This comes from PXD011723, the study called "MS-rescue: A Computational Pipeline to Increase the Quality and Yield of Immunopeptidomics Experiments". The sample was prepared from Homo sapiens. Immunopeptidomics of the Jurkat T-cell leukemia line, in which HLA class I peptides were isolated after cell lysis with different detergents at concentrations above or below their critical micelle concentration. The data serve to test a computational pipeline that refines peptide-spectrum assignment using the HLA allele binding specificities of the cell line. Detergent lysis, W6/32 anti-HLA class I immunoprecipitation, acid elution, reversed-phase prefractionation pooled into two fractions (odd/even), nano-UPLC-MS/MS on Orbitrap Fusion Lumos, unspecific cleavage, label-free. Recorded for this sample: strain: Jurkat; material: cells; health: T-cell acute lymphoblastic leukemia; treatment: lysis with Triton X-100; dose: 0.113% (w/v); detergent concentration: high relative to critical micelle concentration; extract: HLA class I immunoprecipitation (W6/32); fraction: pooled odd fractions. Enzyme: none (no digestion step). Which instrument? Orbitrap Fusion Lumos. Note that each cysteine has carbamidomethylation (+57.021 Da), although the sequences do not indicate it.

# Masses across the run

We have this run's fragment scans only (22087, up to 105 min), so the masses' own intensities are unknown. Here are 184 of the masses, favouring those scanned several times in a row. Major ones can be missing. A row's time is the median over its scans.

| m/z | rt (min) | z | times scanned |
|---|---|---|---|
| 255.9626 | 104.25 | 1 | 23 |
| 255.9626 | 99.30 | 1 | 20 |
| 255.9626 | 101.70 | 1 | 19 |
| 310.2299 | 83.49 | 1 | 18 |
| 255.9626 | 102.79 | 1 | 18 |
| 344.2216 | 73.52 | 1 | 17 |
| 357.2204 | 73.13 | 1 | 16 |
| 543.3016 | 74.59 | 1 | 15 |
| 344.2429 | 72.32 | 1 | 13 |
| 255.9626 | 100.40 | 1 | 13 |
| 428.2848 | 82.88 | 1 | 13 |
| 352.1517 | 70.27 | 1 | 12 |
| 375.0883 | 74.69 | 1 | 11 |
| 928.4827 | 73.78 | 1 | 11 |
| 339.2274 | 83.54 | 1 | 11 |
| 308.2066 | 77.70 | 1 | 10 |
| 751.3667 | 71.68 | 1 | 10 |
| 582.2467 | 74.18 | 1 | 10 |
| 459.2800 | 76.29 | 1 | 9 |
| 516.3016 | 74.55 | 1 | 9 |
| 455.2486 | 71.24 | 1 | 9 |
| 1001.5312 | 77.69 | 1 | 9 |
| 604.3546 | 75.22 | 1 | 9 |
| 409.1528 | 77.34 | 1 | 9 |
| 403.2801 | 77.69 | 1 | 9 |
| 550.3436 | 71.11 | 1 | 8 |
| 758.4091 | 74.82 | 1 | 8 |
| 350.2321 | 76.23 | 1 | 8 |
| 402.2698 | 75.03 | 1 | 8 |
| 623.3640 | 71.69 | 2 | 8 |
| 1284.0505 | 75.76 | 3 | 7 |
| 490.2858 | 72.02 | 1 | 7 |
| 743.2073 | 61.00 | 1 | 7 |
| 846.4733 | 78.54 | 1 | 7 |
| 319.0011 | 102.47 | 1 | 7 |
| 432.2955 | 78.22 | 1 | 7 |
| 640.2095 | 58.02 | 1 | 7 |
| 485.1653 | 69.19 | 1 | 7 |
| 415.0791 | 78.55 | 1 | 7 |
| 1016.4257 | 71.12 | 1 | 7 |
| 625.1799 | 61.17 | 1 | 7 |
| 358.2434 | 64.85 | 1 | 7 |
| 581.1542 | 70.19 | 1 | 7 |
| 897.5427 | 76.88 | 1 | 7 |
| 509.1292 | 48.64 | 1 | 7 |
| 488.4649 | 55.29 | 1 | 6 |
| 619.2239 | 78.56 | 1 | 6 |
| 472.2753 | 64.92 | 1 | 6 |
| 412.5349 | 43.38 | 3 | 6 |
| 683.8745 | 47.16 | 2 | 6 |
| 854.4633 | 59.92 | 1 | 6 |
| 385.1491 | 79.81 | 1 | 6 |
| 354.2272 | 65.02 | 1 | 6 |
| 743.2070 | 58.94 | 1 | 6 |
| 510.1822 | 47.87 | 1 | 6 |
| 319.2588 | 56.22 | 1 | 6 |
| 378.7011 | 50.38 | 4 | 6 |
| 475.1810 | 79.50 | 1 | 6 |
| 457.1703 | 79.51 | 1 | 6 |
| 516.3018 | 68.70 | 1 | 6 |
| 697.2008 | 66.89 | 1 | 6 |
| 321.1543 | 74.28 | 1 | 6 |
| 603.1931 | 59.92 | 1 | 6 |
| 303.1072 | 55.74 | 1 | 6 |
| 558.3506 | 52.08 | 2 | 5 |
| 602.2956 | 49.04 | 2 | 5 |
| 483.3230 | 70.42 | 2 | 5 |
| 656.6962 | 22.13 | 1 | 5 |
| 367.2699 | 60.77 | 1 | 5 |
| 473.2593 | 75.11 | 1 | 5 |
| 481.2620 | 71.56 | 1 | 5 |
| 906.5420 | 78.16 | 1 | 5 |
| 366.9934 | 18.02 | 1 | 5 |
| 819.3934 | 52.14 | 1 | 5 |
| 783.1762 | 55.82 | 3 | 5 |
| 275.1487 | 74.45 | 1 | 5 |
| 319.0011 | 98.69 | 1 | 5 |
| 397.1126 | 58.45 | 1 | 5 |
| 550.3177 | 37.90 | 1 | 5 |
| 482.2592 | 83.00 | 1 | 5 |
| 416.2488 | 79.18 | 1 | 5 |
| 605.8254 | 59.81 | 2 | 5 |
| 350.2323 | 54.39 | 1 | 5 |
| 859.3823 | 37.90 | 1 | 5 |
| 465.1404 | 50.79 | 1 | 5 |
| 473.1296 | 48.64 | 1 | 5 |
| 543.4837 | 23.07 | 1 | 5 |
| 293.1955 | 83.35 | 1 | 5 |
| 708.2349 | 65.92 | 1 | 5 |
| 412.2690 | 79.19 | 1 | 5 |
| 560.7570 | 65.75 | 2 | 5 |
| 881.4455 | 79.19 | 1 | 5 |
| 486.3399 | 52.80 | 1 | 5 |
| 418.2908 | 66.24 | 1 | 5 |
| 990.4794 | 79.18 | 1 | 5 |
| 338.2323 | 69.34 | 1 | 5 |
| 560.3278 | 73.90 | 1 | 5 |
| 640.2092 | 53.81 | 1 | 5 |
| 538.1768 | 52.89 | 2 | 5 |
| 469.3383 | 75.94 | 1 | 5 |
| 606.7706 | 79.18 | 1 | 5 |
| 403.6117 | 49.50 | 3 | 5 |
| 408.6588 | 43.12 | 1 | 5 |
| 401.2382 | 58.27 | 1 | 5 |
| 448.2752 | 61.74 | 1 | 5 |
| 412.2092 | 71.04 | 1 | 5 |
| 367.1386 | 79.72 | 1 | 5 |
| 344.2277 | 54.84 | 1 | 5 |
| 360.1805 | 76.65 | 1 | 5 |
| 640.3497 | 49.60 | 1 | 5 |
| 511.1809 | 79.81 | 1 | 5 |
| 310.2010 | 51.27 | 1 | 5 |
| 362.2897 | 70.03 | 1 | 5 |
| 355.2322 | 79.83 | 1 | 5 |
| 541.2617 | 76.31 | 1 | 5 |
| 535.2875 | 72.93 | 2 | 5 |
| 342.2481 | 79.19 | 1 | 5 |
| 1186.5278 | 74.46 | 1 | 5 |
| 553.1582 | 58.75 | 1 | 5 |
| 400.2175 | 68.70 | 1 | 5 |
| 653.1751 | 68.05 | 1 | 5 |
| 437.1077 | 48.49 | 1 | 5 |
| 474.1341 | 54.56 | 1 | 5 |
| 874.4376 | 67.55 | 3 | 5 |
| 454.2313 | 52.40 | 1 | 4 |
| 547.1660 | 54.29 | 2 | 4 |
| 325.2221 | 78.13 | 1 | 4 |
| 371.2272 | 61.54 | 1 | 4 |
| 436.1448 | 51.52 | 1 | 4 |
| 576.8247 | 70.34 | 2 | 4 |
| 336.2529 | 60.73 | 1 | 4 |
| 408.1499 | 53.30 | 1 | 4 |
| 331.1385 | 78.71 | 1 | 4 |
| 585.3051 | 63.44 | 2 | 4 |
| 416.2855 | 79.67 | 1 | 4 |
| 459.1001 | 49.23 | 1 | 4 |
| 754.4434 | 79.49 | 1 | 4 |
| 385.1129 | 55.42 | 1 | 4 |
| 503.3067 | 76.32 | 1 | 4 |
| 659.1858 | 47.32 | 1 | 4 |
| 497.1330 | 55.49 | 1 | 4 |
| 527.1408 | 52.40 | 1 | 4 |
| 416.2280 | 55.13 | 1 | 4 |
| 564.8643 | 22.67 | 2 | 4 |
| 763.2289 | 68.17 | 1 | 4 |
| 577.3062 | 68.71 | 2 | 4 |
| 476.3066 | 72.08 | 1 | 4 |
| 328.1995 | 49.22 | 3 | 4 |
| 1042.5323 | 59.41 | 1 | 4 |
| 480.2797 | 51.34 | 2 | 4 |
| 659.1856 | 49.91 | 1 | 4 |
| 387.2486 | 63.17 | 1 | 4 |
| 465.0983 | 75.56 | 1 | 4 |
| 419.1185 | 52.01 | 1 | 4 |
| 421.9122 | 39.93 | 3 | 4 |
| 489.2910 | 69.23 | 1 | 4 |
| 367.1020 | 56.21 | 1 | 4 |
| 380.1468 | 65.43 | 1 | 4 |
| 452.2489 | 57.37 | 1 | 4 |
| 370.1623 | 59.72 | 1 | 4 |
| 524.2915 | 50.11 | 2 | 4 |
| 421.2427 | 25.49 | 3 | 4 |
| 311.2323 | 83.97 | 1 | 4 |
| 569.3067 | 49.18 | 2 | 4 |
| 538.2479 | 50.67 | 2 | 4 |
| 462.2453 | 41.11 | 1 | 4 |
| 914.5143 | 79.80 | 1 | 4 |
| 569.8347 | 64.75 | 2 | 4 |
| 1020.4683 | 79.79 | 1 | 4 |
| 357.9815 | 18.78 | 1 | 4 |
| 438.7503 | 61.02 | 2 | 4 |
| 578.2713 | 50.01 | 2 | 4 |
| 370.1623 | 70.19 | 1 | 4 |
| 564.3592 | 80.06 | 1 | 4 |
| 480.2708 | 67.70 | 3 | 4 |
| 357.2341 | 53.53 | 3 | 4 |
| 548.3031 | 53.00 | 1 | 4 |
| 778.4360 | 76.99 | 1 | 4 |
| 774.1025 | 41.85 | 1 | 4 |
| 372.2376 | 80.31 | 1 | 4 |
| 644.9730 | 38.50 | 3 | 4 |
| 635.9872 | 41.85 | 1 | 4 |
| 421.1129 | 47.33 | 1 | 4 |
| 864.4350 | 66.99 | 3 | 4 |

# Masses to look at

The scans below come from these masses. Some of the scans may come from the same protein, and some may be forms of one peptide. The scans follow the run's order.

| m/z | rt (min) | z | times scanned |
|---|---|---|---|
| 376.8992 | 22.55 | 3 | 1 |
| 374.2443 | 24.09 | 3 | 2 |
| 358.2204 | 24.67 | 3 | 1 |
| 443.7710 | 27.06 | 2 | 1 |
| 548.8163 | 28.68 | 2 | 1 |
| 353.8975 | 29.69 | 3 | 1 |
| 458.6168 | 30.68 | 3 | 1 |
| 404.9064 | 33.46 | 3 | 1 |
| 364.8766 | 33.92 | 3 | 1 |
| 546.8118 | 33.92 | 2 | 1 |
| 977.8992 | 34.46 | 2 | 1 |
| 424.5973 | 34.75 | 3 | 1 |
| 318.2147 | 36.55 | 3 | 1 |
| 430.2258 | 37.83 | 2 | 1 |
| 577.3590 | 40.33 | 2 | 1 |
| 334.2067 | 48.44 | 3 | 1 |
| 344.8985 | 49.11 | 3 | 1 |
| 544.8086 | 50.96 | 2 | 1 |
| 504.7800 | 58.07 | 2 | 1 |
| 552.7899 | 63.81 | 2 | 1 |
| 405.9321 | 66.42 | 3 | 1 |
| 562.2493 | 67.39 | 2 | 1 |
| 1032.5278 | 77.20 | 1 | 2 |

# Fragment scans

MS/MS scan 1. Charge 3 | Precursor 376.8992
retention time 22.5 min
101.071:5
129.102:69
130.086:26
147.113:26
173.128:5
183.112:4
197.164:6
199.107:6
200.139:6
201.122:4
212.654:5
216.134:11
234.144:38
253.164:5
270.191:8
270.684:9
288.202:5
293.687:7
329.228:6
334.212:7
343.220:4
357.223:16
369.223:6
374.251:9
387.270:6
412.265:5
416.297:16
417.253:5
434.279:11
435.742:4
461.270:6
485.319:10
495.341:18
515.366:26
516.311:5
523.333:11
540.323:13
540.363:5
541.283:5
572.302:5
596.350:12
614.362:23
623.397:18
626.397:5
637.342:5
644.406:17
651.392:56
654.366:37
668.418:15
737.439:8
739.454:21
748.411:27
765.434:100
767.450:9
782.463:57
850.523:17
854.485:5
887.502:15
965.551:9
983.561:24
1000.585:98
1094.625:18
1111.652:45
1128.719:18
Peptide: KIRAAQNISK
Conf.: almost certain, 99%
Annotation: 147.11 (y1); 234.14 (y2); 461.27 (y4); 887.50 (y8); 1000.59 (y9); 540.36 (b5); 270.68 (b5++); 668.42 (b6); 782.46 (b7); 129.10 (y1-H2O); 130.09 (y1-NH3); 216.13 (y2-H2O); 572.30 (y5-NH3); 435.74 (y8-NH3++); 983.56 (y9-NH3); 523.33 (b5-NH3); 651.39 (b6-NH3); 765.43 (b7-NH3); 965.55 (b9-NH3); 173.13 (internal IS-CO); 183.11 (internal IS-H2O); 201.12 (internal IS); 412.27 (internal IRAA); 101.07 (Q immonium)
Probable co-eluting peptide: RISKEVIRK, charge 3, m/z 376.91; its peaks: 270.19 (b2); 357.22 (b3); 416.30 (y3); 485.32 (b4); 515.37 (y4); 614.36 (b5); 644.41 (y5)

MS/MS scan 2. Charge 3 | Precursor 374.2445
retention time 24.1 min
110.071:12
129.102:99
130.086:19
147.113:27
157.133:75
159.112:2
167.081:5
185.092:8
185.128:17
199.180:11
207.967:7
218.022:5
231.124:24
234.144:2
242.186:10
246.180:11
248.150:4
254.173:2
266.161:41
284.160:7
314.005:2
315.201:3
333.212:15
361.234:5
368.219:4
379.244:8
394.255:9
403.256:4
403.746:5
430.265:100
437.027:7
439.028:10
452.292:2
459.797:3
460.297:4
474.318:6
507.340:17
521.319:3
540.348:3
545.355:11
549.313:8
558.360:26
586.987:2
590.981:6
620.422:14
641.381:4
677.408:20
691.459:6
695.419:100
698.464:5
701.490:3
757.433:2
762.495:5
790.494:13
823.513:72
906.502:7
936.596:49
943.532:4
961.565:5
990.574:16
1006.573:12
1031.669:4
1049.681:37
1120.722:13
Peptide: ALIKHKPSVK
Conf.: almost certain, 99%
Annotation: 147.11 (y1); 246.18 (y2); 333.21 (y3); 430.27 (y4); 558.36 (y5); 695.42 (y6); 823.51 (y7); 936.60 (y8); 1049.68 (y9); 185.13 (b2); 691.46 (b6); 129.10 (y1-H2O); 130.09 (y1-NH3); 315.20 (y3-H2O); 540.35 (y5-H2O); 677.41 (y6-H2O); 403.26 (y7-H2O++); 403.75 (y7-NH3++); 459.80 (y8-H2O++); 1031.67 (y9-H2O); 545.36 (b5-H2O); 157.13 (a2); 1120.72 (parent); 167.08 (internal PS-H2O); 185.09 (internal PS); 242.19 (internal IK); 266.16 (internal KH); 284.16 (internal PSV); 379.24 (internal IKH); 394.26 (internal KHK); 507.34 (internal IKHK); 110.07 (H immonium)

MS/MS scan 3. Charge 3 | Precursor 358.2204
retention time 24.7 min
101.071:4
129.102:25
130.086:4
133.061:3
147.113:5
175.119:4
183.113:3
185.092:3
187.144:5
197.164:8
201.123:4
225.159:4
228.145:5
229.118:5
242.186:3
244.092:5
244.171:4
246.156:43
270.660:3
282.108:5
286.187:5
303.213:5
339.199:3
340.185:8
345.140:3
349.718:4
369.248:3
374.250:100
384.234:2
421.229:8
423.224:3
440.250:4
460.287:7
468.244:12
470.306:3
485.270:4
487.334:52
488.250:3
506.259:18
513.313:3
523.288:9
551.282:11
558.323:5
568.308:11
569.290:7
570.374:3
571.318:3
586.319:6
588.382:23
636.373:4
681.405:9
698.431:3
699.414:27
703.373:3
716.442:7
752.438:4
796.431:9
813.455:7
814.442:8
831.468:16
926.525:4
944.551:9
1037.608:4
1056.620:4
Peptide: KLDQTIARK
Conf.: almost certain, 99%
Annotation: 147.11 (y1); 303.21 (y2); 374.25 (y3); 487.33 (y4); 244.17 (y4++); 588.38 (y5); 716.44 (y6); 831.47 (y7); 944.55 (y8); 242.19 (b2); 485.27 (b4); 586.32 (b5); 129.10 (y1-H2O); 130.09 (y1-NH3); 286.19 (y2-NH3); 470.31 (y4-NH3); 570.37 (y5-H2O); 698.43 (y6-H2O); 349.72 (y6-H2O++); 813.46 (y7-H2O); 814.44 (y7-NH3); 225.16 (b2-NH3); 339.20 (b3-H2O); 340.19 (b3-NH3); 468.24 (b4-NH3); 568.31 (b5-H2O); 569.29 (b5-NH3); 558.32 (a5); 201.12 (internal LD-CO); 228.15 (internal AR); 229.12 (internal LD); 244.09 (internal DQ); 345.14 (internal DQT); 101.07 (Q immonium)

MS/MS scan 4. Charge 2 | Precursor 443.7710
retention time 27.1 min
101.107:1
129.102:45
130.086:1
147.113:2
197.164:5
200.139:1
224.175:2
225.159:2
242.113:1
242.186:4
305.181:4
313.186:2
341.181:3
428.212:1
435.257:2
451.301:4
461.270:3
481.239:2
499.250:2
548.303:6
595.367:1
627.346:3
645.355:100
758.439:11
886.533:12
Peptide: KLPSGVSAK
Conf.: almost certain, 99%
Annotation: 147.11 (y1); 305.18 (y3); 461.27 (y5); 548.30 (y6); 645.36 (y7); 758.44 (y8); 242.19 (b2); 129.10 (y1-H2O); 130.09 (y1-NH3); 200.14 (y2-H2O); 627.35 (y7-H2O); 224.18 (b2-H2O); 225.16 (b2-NH3); 101.11 (a1); 435.26 (parent-NH3++); 886.53 (parent); 242.11 (internal PSG); 341.18 (internal PSGV); 428.21 (internal PSGVS); 499.25 (internal PSGVSA)

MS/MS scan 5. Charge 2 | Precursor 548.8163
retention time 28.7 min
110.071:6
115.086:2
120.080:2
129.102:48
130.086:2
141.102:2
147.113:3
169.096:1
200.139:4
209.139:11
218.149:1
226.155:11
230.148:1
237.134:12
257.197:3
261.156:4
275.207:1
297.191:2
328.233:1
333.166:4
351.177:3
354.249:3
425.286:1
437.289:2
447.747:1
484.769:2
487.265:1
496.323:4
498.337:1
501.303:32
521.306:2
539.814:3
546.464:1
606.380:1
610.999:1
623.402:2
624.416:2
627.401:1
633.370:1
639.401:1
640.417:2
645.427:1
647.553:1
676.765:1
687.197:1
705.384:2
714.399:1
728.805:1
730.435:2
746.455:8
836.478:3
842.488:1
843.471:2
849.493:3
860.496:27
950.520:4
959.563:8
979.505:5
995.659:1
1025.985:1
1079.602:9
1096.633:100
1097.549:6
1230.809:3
Peptide: HVNPKFLNK
Conf.: almost certain, 99%
Annotation: 147.11 (y1); 261.16 (y2); 521.31 (y4); 746.46 (y6); 860.50 (y7); 959.56 (y8); 237.13 (b2); 351.18 (b3); 836.48 (b7); 950.52 (b8); 129.10 (y1-H2O); 130.09 (y1-NH3); 843.47 (y7-NH3); 333.17 (b3-H2O); 705.38 (b6-H2O); 209.14 (a2); 539.81 (parent-H2O++); 487.27 (internal NPKF); 110.07 (H immonium); 120.08 (F immonium)

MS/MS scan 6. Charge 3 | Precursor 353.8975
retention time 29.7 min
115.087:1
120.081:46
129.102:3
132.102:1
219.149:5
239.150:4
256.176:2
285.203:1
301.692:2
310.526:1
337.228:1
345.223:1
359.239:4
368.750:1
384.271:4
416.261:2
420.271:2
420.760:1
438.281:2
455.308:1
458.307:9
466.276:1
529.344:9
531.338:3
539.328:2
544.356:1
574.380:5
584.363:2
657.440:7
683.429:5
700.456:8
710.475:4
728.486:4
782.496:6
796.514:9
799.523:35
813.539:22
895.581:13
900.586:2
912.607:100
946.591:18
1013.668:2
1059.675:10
Peptide: FVRKAVRAI
Conf.: almost certain, 98%
Annotation: 132.10 (y1); 359.24 (y3); 458.31 (y4); 529.34 (y5); 657.44 (y6); 813.54 (y7); 912.61 (y8); 531.34 (b4); 301.69 (b5++); 796.51 (y7-NH3); 895.58 (y8-NH3); 584.36 (b5-H2O); 683.43 (b6-H2O); 420.27 (b7-H2O++); 420.76 (b7-NH3++); 219.15 (a2); 1059.68 (parent); 256.18 (internal VR); 285.20 (internal RK); 384.27 (internal VRK); 455.31 (internal VRKA); 120.08 (F immonium)

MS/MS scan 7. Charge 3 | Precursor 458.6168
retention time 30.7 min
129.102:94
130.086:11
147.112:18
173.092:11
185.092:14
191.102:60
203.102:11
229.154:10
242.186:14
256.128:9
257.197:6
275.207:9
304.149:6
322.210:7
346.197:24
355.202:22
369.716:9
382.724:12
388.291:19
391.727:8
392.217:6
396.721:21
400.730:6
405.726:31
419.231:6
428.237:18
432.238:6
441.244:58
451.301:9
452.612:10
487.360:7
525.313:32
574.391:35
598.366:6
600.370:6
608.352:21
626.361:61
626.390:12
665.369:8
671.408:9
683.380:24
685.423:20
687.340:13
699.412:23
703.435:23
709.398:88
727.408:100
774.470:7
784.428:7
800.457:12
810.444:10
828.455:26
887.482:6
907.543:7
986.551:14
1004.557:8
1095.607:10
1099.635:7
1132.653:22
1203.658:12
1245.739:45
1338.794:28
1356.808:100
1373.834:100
Peptide: KLKETAESVLKK
Conf.: almost certain, 99%
Annotation: 147.11 (y1); 275.21 (y2); 388.29 (y3); 487.36 (y4); 574.39 (y5); 703.44 (y6); 774.47 (y7); 1004.56 (y9); 1132.65 (y10); 1245.74 (y11); 242.19 (b2); 600.37 (b5); 671.41 (b6); 800.46 (b7); 400.73 (b7++); 887.48 (b8); 986.55 (b9); 1099.64 (b10); 129.10 (y1-H2O); 130.09 (y1-NH3); 257.20 (y2-H2O); 685.42 (y6-H2O); 391.73 (b7-H2O++); 392.22 (b7-NH3++); 452.61 (parent-H2O+++); 1373.83 (parent)

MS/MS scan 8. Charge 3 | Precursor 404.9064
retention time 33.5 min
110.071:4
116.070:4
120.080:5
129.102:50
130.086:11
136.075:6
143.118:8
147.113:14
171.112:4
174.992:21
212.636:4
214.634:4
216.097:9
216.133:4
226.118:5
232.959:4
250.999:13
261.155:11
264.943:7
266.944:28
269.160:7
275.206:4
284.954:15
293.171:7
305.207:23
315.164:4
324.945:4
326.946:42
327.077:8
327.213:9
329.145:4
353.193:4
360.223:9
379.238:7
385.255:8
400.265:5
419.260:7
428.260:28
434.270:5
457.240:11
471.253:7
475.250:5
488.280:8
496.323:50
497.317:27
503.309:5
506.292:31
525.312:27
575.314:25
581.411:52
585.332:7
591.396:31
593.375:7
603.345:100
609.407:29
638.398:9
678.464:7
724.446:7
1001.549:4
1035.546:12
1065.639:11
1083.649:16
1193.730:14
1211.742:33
Peptide: AVRTPLSQVNK
Conf.: almost certain, 99%
Annotation: 147.11 (y1); 261.16 (y2); 360.22 (y3); 488.28 (y4); 575.31 (y5); 171.11 (b2); 327.21 (b3); 428.26 (b4); 214.63 (b4++); 525.31 (b5); 638.40 (b6); 129.10 (y1-H2O); 130.09 (y1-NH3); 471.25 (y4-NH3); 143.12 (a2); 400.27 (a4); 497.32 (a5)

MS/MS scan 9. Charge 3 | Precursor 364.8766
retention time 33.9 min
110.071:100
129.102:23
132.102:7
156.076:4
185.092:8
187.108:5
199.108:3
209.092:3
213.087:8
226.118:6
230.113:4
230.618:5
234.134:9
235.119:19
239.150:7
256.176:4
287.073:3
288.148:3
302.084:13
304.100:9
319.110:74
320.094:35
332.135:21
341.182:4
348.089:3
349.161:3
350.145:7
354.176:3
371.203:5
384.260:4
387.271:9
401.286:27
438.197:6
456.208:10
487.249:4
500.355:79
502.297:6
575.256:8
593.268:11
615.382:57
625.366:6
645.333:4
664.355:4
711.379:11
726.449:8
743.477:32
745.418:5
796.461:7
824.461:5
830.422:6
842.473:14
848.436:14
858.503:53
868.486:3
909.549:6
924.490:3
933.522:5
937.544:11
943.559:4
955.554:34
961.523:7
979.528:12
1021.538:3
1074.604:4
Peptide: HPDKDVRLL
Conf.: almost certain, 99%
Annotation: 132.10 (y1); 401.29 (y3); 500.36 (y4); 615.38 (y5); 743.48 (y6); 858.50 (y7); 955.55 (y8); 235.12 (b2); 350.15 (b3); 593.27 (b5); 848.44 (b7); 961.52 (b8); 384.26 (y3-NH3); 726.45 (y6-NH3); 937.54 (y8-H2O); 332.14 (b3-H2O); 230.62 (b4-H2O++); 575.26 (b5-H2O); 830.42 (b7-H2O); 933.52 (a8); 185.09 (internal PD-CO); 213.09 (internal PD); 256.18 (internal VR); 341.18 (internal PDK); 371.20 (internal DVR); 456.21 (internal PDKD); 711.38 (internal PDKDVR); 110.07 (H immonium)

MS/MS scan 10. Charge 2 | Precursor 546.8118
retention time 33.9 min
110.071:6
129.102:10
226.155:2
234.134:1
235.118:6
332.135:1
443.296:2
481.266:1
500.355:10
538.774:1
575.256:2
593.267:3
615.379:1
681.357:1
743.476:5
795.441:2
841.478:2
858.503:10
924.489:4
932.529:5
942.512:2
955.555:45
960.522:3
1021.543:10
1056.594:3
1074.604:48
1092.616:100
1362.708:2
The same neutral mass as scan 9, in a different charge state and at about the same time. The peaks in common include that scan's b2, b5, y4, y5, y6, y7 and y8.
Peptide: HPDKDVRLL
Conf.: almost certain, 99%
Annotation: 500.36 (y4); 615.38 (y5); 743.48 (y6); 858.50 (y7); 955.56 (y8); 235.12 (b2); 593.27 (b5); 481.27 (b8++); 841.48 (y7-NH3); 332.14 (b3-H2O); 575.26 (b5-H2O); 1092.62 (parent); 110.07 (H immonium)

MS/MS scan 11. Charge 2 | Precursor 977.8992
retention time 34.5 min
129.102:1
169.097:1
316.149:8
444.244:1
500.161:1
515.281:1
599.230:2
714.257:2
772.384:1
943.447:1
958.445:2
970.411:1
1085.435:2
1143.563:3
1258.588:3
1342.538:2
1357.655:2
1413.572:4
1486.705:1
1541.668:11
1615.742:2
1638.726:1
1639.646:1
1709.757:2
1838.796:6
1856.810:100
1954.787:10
Peptide: unidentified

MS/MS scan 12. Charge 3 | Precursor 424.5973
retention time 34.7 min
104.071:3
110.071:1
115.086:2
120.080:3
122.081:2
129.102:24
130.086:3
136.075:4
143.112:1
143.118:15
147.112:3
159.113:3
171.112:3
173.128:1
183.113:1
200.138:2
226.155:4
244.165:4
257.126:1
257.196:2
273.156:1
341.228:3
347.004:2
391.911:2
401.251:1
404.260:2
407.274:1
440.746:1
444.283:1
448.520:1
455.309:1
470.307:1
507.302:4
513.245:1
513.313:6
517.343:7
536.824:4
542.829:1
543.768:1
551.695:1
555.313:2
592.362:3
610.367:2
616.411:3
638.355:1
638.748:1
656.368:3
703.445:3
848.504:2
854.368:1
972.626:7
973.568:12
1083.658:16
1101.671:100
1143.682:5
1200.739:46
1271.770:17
Peptide: AVERLSVLRTK
Conf.: almost certain, 99%
Annotation: 147.11 (y1); 404.26 (y3); 517.34 (y4); 616.41 (y5); 703.45 (y6); 972.63 (y8); 1101.67 (y9); 1200.74 (y10); 171.11 (b2); 656.37 (b6); 129.10 (y1-H2O); 130.09 (y1-NH3); 1083.66 (y9-H2O); 542.83 (y9-NH3++); 592.36 (y10-NH3++); 638.36 (b6-H2O); 143.12 (a2); 1271.77 (parent); 470.31 (internal VLRT)

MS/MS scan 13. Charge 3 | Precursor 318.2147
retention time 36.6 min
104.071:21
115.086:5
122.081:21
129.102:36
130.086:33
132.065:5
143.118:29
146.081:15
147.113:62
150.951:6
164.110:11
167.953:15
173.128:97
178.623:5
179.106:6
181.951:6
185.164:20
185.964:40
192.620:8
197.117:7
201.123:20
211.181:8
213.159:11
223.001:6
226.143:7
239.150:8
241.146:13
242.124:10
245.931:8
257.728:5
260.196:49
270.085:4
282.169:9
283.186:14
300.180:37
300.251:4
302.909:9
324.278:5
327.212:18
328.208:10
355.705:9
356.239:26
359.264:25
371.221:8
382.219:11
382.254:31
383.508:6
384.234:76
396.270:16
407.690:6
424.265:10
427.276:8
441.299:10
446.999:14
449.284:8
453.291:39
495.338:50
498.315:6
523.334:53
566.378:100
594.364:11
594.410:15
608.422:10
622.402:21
Peptide: AVRGPIVLK
Conf.: almost certain, 99%
Annotation: 147.11 (y1); 260.20 (y2); 359.26 (y3); 441.30 (y8++); 327.21 (b3); 164.11 (b3++); 384.23 (b4); 192.62 (b4++); 241.15 (b5++); 594.36 (b6); 129.10 (y1-H2O); 130.09 (y1-NH3); 143.12 (a2); 356.24 (a4); 566.38 (a6); 424.27 (internal RGPI)

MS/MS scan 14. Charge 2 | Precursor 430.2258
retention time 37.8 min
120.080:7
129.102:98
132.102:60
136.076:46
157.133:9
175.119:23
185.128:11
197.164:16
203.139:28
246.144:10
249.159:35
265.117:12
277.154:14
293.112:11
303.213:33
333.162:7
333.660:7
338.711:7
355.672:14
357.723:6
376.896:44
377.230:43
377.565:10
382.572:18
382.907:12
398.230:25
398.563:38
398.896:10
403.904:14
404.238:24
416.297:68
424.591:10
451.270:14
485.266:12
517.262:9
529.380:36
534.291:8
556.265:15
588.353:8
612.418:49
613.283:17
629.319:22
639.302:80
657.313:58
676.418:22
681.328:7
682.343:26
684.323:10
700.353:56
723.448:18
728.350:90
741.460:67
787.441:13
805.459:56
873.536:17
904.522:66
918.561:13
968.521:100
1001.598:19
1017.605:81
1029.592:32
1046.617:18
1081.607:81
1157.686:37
Peptide: GPRGMGTAL
Conf.: highly likely, 90%
Annotation: 132.10 (y1); 203.14 (y2); 556.27 (b6); 657.31 (b7); 728.35 (b8); 185.13 (y2-H2O); 639.30 (b7-H2O); 355.67 (b8-H2O++); 629.32 (a7); 700.35 (a8)

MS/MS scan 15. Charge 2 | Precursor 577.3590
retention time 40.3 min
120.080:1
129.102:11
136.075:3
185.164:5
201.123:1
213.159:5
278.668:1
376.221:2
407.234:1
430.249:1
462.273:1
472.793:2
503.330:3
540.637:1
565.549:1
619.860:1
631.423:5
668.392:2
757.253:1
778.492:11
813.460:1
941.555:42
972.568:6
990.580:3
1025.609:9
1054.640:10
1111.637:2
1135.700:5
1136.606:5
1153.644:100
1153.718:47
Peptide: VLYFKLRSK
Conf.: almost certain, 99%
Annotation: 503.33 (y4); 631.42 (y5); 778.49 (y6); 941.56 (y7); 1054.64 (y8); 213.16 (b2); 376.22 (b3); 129.10 (y1-H2O); 462.27 (y7-H2O++); 990.58 (b8-NH3); 185.16 (a2); 120.08 (F immonium); 136.08 (Y immonium)

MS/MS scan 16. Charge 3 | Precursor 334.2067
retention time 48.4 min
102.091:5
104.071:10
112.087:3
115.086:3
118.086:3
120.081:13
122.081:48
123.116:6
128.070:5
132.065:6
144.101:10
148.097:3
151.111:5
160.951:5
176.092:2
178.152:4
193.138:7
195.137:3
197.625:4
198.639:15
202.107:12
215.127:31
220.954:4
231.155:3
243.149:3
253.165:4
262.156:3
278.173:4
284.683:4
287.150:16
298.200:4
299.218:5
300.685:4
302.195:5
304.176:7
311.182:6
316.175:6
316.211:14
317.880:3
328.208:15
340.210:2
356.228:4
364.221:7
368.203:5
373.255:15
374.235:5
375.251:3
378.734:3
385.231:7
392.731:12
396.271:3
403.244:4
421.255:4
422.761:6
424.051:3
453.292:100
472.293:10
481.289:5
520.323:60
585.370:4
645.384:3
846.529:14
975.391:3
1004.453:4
Peptide: GPRGIFRVV
Conf.: almost certain, 99%
Annotation: 118.09 (y1); 373.26 (y3); 520.32 (y4); 846.53 (y7); 472.29 (y8++); 311.18 (b3); 368.20 (b4); 481.29 (b5); 392.73 (b7++); 356.23 (y3-NH3); 176.09 (b4-NH3++); 340.21 (a4); 453.29 (a5); 403.24 (internal FRV); 112.09 (R-NH3 immonium); 120.08 (F immonium)

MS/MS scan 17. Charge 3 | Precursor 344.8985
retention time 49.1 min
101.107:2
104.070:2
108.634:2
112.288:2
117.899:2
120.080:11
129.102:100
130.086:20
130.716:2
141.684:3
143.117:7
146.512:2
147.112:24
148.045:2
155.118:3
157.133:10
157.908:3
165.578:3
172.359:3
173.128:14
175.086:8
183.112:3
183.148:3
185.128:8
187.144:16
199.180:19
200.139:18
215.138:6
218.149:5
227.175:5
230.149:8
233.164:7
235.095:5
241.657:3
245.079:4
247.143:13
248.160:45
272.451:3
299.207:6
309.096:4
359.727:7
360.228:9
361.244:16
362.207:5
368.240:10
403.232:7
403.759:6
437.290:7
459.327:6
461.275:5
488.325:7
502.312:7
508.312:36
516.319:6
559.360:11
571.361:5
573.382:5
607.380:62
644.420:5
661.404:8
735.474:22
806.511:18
Peptide: LLAKVFITK
Conf.: almost certain, 99%
Annotation: 147.11 (y1); 248.16 (y2); 361.24 (y3); 508.31 (y4); 607.38 (y5); 735.47 (y6); 368.24 (y6++); 806.51 (y7); 403.76 (y7++); 227.18 (b2); 129.10 (y1-H2O); 130.09 (y1-NH3); 230.15 (y2-H2O); 359.73 (y6-NH3++); 199.18 (a2); 157.13 (internal LA-CO); 185.13 (internal LA); 187.14 (internal IT-CO); 200.14 (internal AK); 215.14 (internal IT); 247.14 (internal VF); 299.21 (internal AKV); 360.23 (internal VFI); 362.21 (internal FIT); 461.28 (internal VFIT); 488.33 (internal KVFI); 101.11 (K immonium); 120.08 (F immonium)

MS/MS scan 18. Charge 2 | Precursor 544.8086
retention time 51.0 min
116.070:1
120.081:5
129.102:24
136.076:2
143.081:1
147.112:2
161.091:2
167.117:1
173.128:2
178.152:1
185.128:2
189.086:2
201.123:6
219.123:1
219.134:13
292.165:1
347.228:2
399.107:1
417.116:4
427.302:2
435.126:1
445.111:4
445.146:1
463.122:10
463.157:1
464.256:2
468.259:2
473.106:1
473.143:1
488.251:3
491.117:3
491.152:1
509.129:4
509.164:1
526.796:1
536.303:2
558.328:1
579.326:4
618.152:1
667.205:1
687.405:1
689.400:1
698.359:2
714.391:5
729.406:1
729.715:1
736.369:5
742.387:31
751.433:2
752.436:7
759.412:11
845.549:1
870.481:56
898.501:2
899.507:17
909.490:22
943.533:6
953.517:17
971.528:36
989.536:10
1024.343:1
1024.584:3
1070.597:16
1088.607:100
Peptide: unidentified

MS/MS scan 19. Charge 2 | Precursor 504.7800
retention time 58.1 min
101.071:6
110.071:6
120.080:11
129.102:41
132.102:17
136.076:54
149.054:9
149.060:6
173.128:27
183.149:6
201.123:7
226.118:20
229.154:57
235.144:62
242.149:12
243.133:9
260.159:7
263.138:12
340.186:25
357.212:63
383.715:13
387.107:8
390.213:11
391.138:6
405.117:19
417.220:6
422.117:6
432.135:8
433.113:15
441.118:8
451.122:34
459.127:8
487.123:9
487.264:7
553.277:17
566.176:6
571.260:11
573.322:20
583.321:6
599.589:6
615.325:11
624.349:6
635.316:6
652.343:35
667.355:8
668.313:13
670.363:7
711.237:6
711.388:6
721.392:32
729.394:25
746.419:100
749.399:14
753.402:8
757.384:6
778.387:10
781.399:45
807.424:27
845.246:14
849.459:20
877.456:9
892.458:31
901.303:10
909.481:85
Peptide: VYKNFPQL
Conf.: highly likely, 90%
Annotation: 132.10 (y1); 260.16 (y2); 357.21 (y3); 746.42 (y6); 909.48 (y7); 263.14 (b2); 652.34 (b5); 749.40 (b6); 877.46 (b7); 242.15 (y2-H2O); 243.13 (y2-NH3); 340.19 (y3-NH3); 729.39 (y6-NH3); 892.46 (y7-NH3); 487.26 (b4-H2O); 635.32 (b5-NH3); 235.14 (a2); 624.35 (a5); 849.46 (a7); 226.12 (internal PQ); 390.21 (internal KNF); 553.28 (internal YKNF); 101.07 (Q immonium); 120.08 (F immonium); 136.08 (Y immonium)

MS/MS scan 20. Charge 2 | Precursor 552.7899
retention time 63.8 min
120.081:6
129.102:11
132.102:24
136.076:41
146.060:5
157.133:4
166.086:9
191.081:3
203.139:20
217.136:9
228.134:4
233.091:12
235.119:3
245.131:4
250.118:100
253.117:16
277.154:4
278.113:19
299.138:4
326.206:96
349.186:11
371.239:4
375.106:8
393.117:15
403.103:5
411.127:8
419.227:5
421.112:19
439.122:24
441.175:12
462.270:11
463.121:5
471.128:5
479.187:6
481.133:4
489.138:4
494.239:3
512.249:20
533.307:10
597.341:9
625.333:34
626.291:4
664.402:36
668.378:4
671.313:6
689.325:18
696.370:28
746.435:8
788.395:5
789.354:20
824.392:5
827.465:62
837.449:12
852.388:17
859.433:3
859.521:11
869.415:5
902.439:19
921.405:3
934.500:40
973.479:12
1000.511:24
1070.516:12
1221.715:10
Peptide: NYYGKYIAL
Conf.: almost certain, 99%
Annotation: 132.10 (y1); 203.14 (y2); 664.40 (y6); 827.47 (y7); 278.11 (b2); 441.18 (b3); 626.29 (b5); 789.35 (b6); 902.44 (b7); 973.48 (b8); 250.12 (a2); 349.19 (internal YGK); 462.27 (internal GKYI); 512.25 (internal YYGK); 136.08 (Y immonium)

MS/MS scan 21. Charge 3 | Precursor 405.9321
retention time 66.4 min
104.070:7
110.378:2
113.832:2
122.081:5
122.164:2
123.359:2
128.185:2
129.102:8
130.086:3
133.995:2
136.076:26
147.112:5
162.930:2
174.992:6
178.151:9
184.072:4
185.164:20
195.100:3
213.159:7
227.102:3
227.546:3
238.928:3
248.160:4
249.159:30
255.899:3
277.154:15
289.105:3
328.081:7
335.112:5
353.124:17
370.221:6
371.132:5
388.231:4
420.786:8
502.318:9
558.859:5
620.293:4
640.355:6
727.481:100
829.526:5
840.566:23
Peptide: VLYKNLPIKK
Conf.: highly likely, 90%
Annotation: 147.11 (y1); 840.57 (y7); 420.79 (y7++); 502.32 (y8++); 558.86 (y9++); 213.16 (b2); 129.10 (y1-H2O); 130.09 (y1-NH3); 185.16 (a2); 136.08 (Y immonium)

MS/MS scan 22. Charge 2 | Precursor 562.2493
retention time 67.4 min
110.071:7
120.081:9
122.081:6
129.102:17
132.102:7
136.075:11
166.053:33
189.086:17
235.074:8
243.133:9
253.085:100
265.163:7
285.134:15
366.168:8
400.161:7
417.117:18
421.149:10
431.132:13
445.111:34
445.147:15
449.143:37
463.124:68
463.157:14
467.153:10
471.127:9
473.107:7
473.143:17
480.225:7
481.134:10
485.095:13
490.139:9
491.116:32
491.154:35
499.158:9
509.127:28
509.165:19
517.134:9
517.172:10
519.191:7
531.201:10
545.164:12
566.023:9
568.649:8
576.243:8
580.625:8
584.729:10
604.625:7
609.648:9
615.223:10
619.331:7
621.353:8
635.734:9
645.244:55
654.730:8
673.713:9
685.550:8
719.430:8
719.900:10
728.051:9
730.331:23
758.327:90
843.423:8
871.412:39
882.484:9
Peptide: HFDMNIISM(ox)
Conf.: almost certain, 99%
Annotation: 166.05 (y1); 253.09 (y2); 366.17 (y3); 285.13 (b2); 400.16 (b3); 531.20 (b4); 645.24 (b5); 758.33 (b6); 871.41 (b7); 189.09 (y2-CH4SO); 235.07 (y2-H2O); 730.33 (a6); 110.07 (H immonium); 120.08 (F immonium)

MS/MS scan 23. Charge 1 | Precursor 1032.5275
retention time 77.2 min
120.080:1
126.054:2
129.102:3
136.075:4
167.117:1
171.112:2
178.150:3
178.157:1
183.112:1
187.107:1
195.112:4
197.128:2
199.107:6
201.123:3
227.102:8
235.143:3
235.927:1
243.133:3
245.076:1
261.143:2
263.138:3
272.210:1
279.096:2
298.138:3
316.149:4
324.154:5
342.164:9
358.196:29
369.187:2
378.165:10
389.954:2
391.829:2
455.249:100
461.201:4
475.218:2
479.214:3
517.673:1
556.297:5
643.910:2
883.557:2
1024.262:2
Peptide: VYDVTPPEL
Conf.: almost certain, 99%
Annotation: 261.14 (y2); 358.20 (y3); 455.25 (y4); 556.30 (y5); 263.14 (b2); 378.17 (b3); 243.13 (y2-H2O); 235.14 (a2); 167.12 (internal PP-CO); 171.11 (internal TP-CO); 183.11 (internal VT-H2O); 195.11 (internal PP); 199.11 (internal TP); 201.12 (internal VT); 227.10 (internal PE); 279.10 (internal YD); 298.14 (internal DVT-H2O); 316.15 (internal DVT); 324.15 (internal PPE); 479.21 (internal YDVT); 136.08 (Y immonium)

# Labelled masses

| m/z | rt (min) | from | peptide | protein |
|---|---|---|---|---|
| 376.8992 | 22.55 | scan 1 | KIRAAQNISK | PHB2 |
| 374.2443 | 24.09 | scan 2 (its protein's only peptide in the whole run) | ALIKHKPSVK | CCT6A (rests on one peptide) |
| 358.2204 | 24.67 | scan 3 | KLDQTIARK | SMARCD2 |
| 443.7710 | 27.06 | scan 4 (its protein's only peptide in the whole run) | KLPSGVSAK | RRP12 (rests on one peptide) |
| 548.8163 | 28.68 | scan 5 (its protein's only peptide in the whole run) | HVNPKFLNK | PCF11 (rests on one peptide) |
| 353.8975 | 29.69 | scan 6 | FVRKAVRAI | AP2B1 (or a close relative) |
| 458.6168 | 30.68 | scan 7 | KLKETAESVLKK | HSPA4 |
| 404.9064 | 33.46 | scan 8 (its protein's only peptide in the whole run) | AVRTPLSQVNK | CIT (rests on one peptide) |
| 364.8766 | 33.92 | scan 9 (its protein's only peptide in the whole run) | HPDKDVRLL | PDS5B (rests on one peptide) |
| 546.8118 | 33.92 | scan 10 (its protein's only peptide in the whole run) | HPDKDVRLL | PDS5B (rests on one peptide) |
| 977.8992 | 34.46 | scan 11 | no label | - |
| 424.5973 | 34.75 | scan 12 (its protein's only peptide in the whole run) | AVERLSVLRTK | UBXN6 (rests on one peptide) |
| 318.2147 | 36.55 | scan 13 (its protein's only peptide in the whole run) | AVRGPIVLK | GPT2 (rests on one peptide) |
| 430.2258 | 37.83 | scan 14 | GPRGMGTAL | PHB2 |
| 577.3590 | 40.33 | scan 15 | VLYFKLRSK | ATP5MK |
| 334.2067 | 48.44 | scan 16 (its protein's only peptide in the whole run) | GPRGIFRVV | CDHR1 (rests on one peptide) |
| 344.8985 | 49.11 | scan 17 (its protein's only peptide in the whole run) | LLAKVFITK | NHEJ1 (rests on one peptide) |
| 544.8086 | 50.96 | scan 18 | no label | - |
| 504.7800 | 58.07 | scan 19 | VYKNFPQL | TMEM41B |
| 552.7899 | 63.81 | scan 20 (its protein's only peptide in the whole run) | NYYGKYIAL | MCM8 (rests on one peptide) |
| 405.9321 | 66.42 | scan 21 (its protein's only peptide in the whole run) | VLYKNLPIKK | KMT5B (rests on one peptide) |
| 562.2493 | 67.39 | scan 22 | HFDMNIISM(ox) | ZNF160 |
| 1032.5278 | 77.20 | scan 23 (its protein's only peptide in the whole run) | VYDVTPPEL | EIF2B4 (rests on one peptide) |

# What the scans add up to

- Scans 1 and 14: 2 peptides of Prohibitin-2 (PHB2, Q99623). These scans cover residues 15-23 and 253-262 of its 299 residues.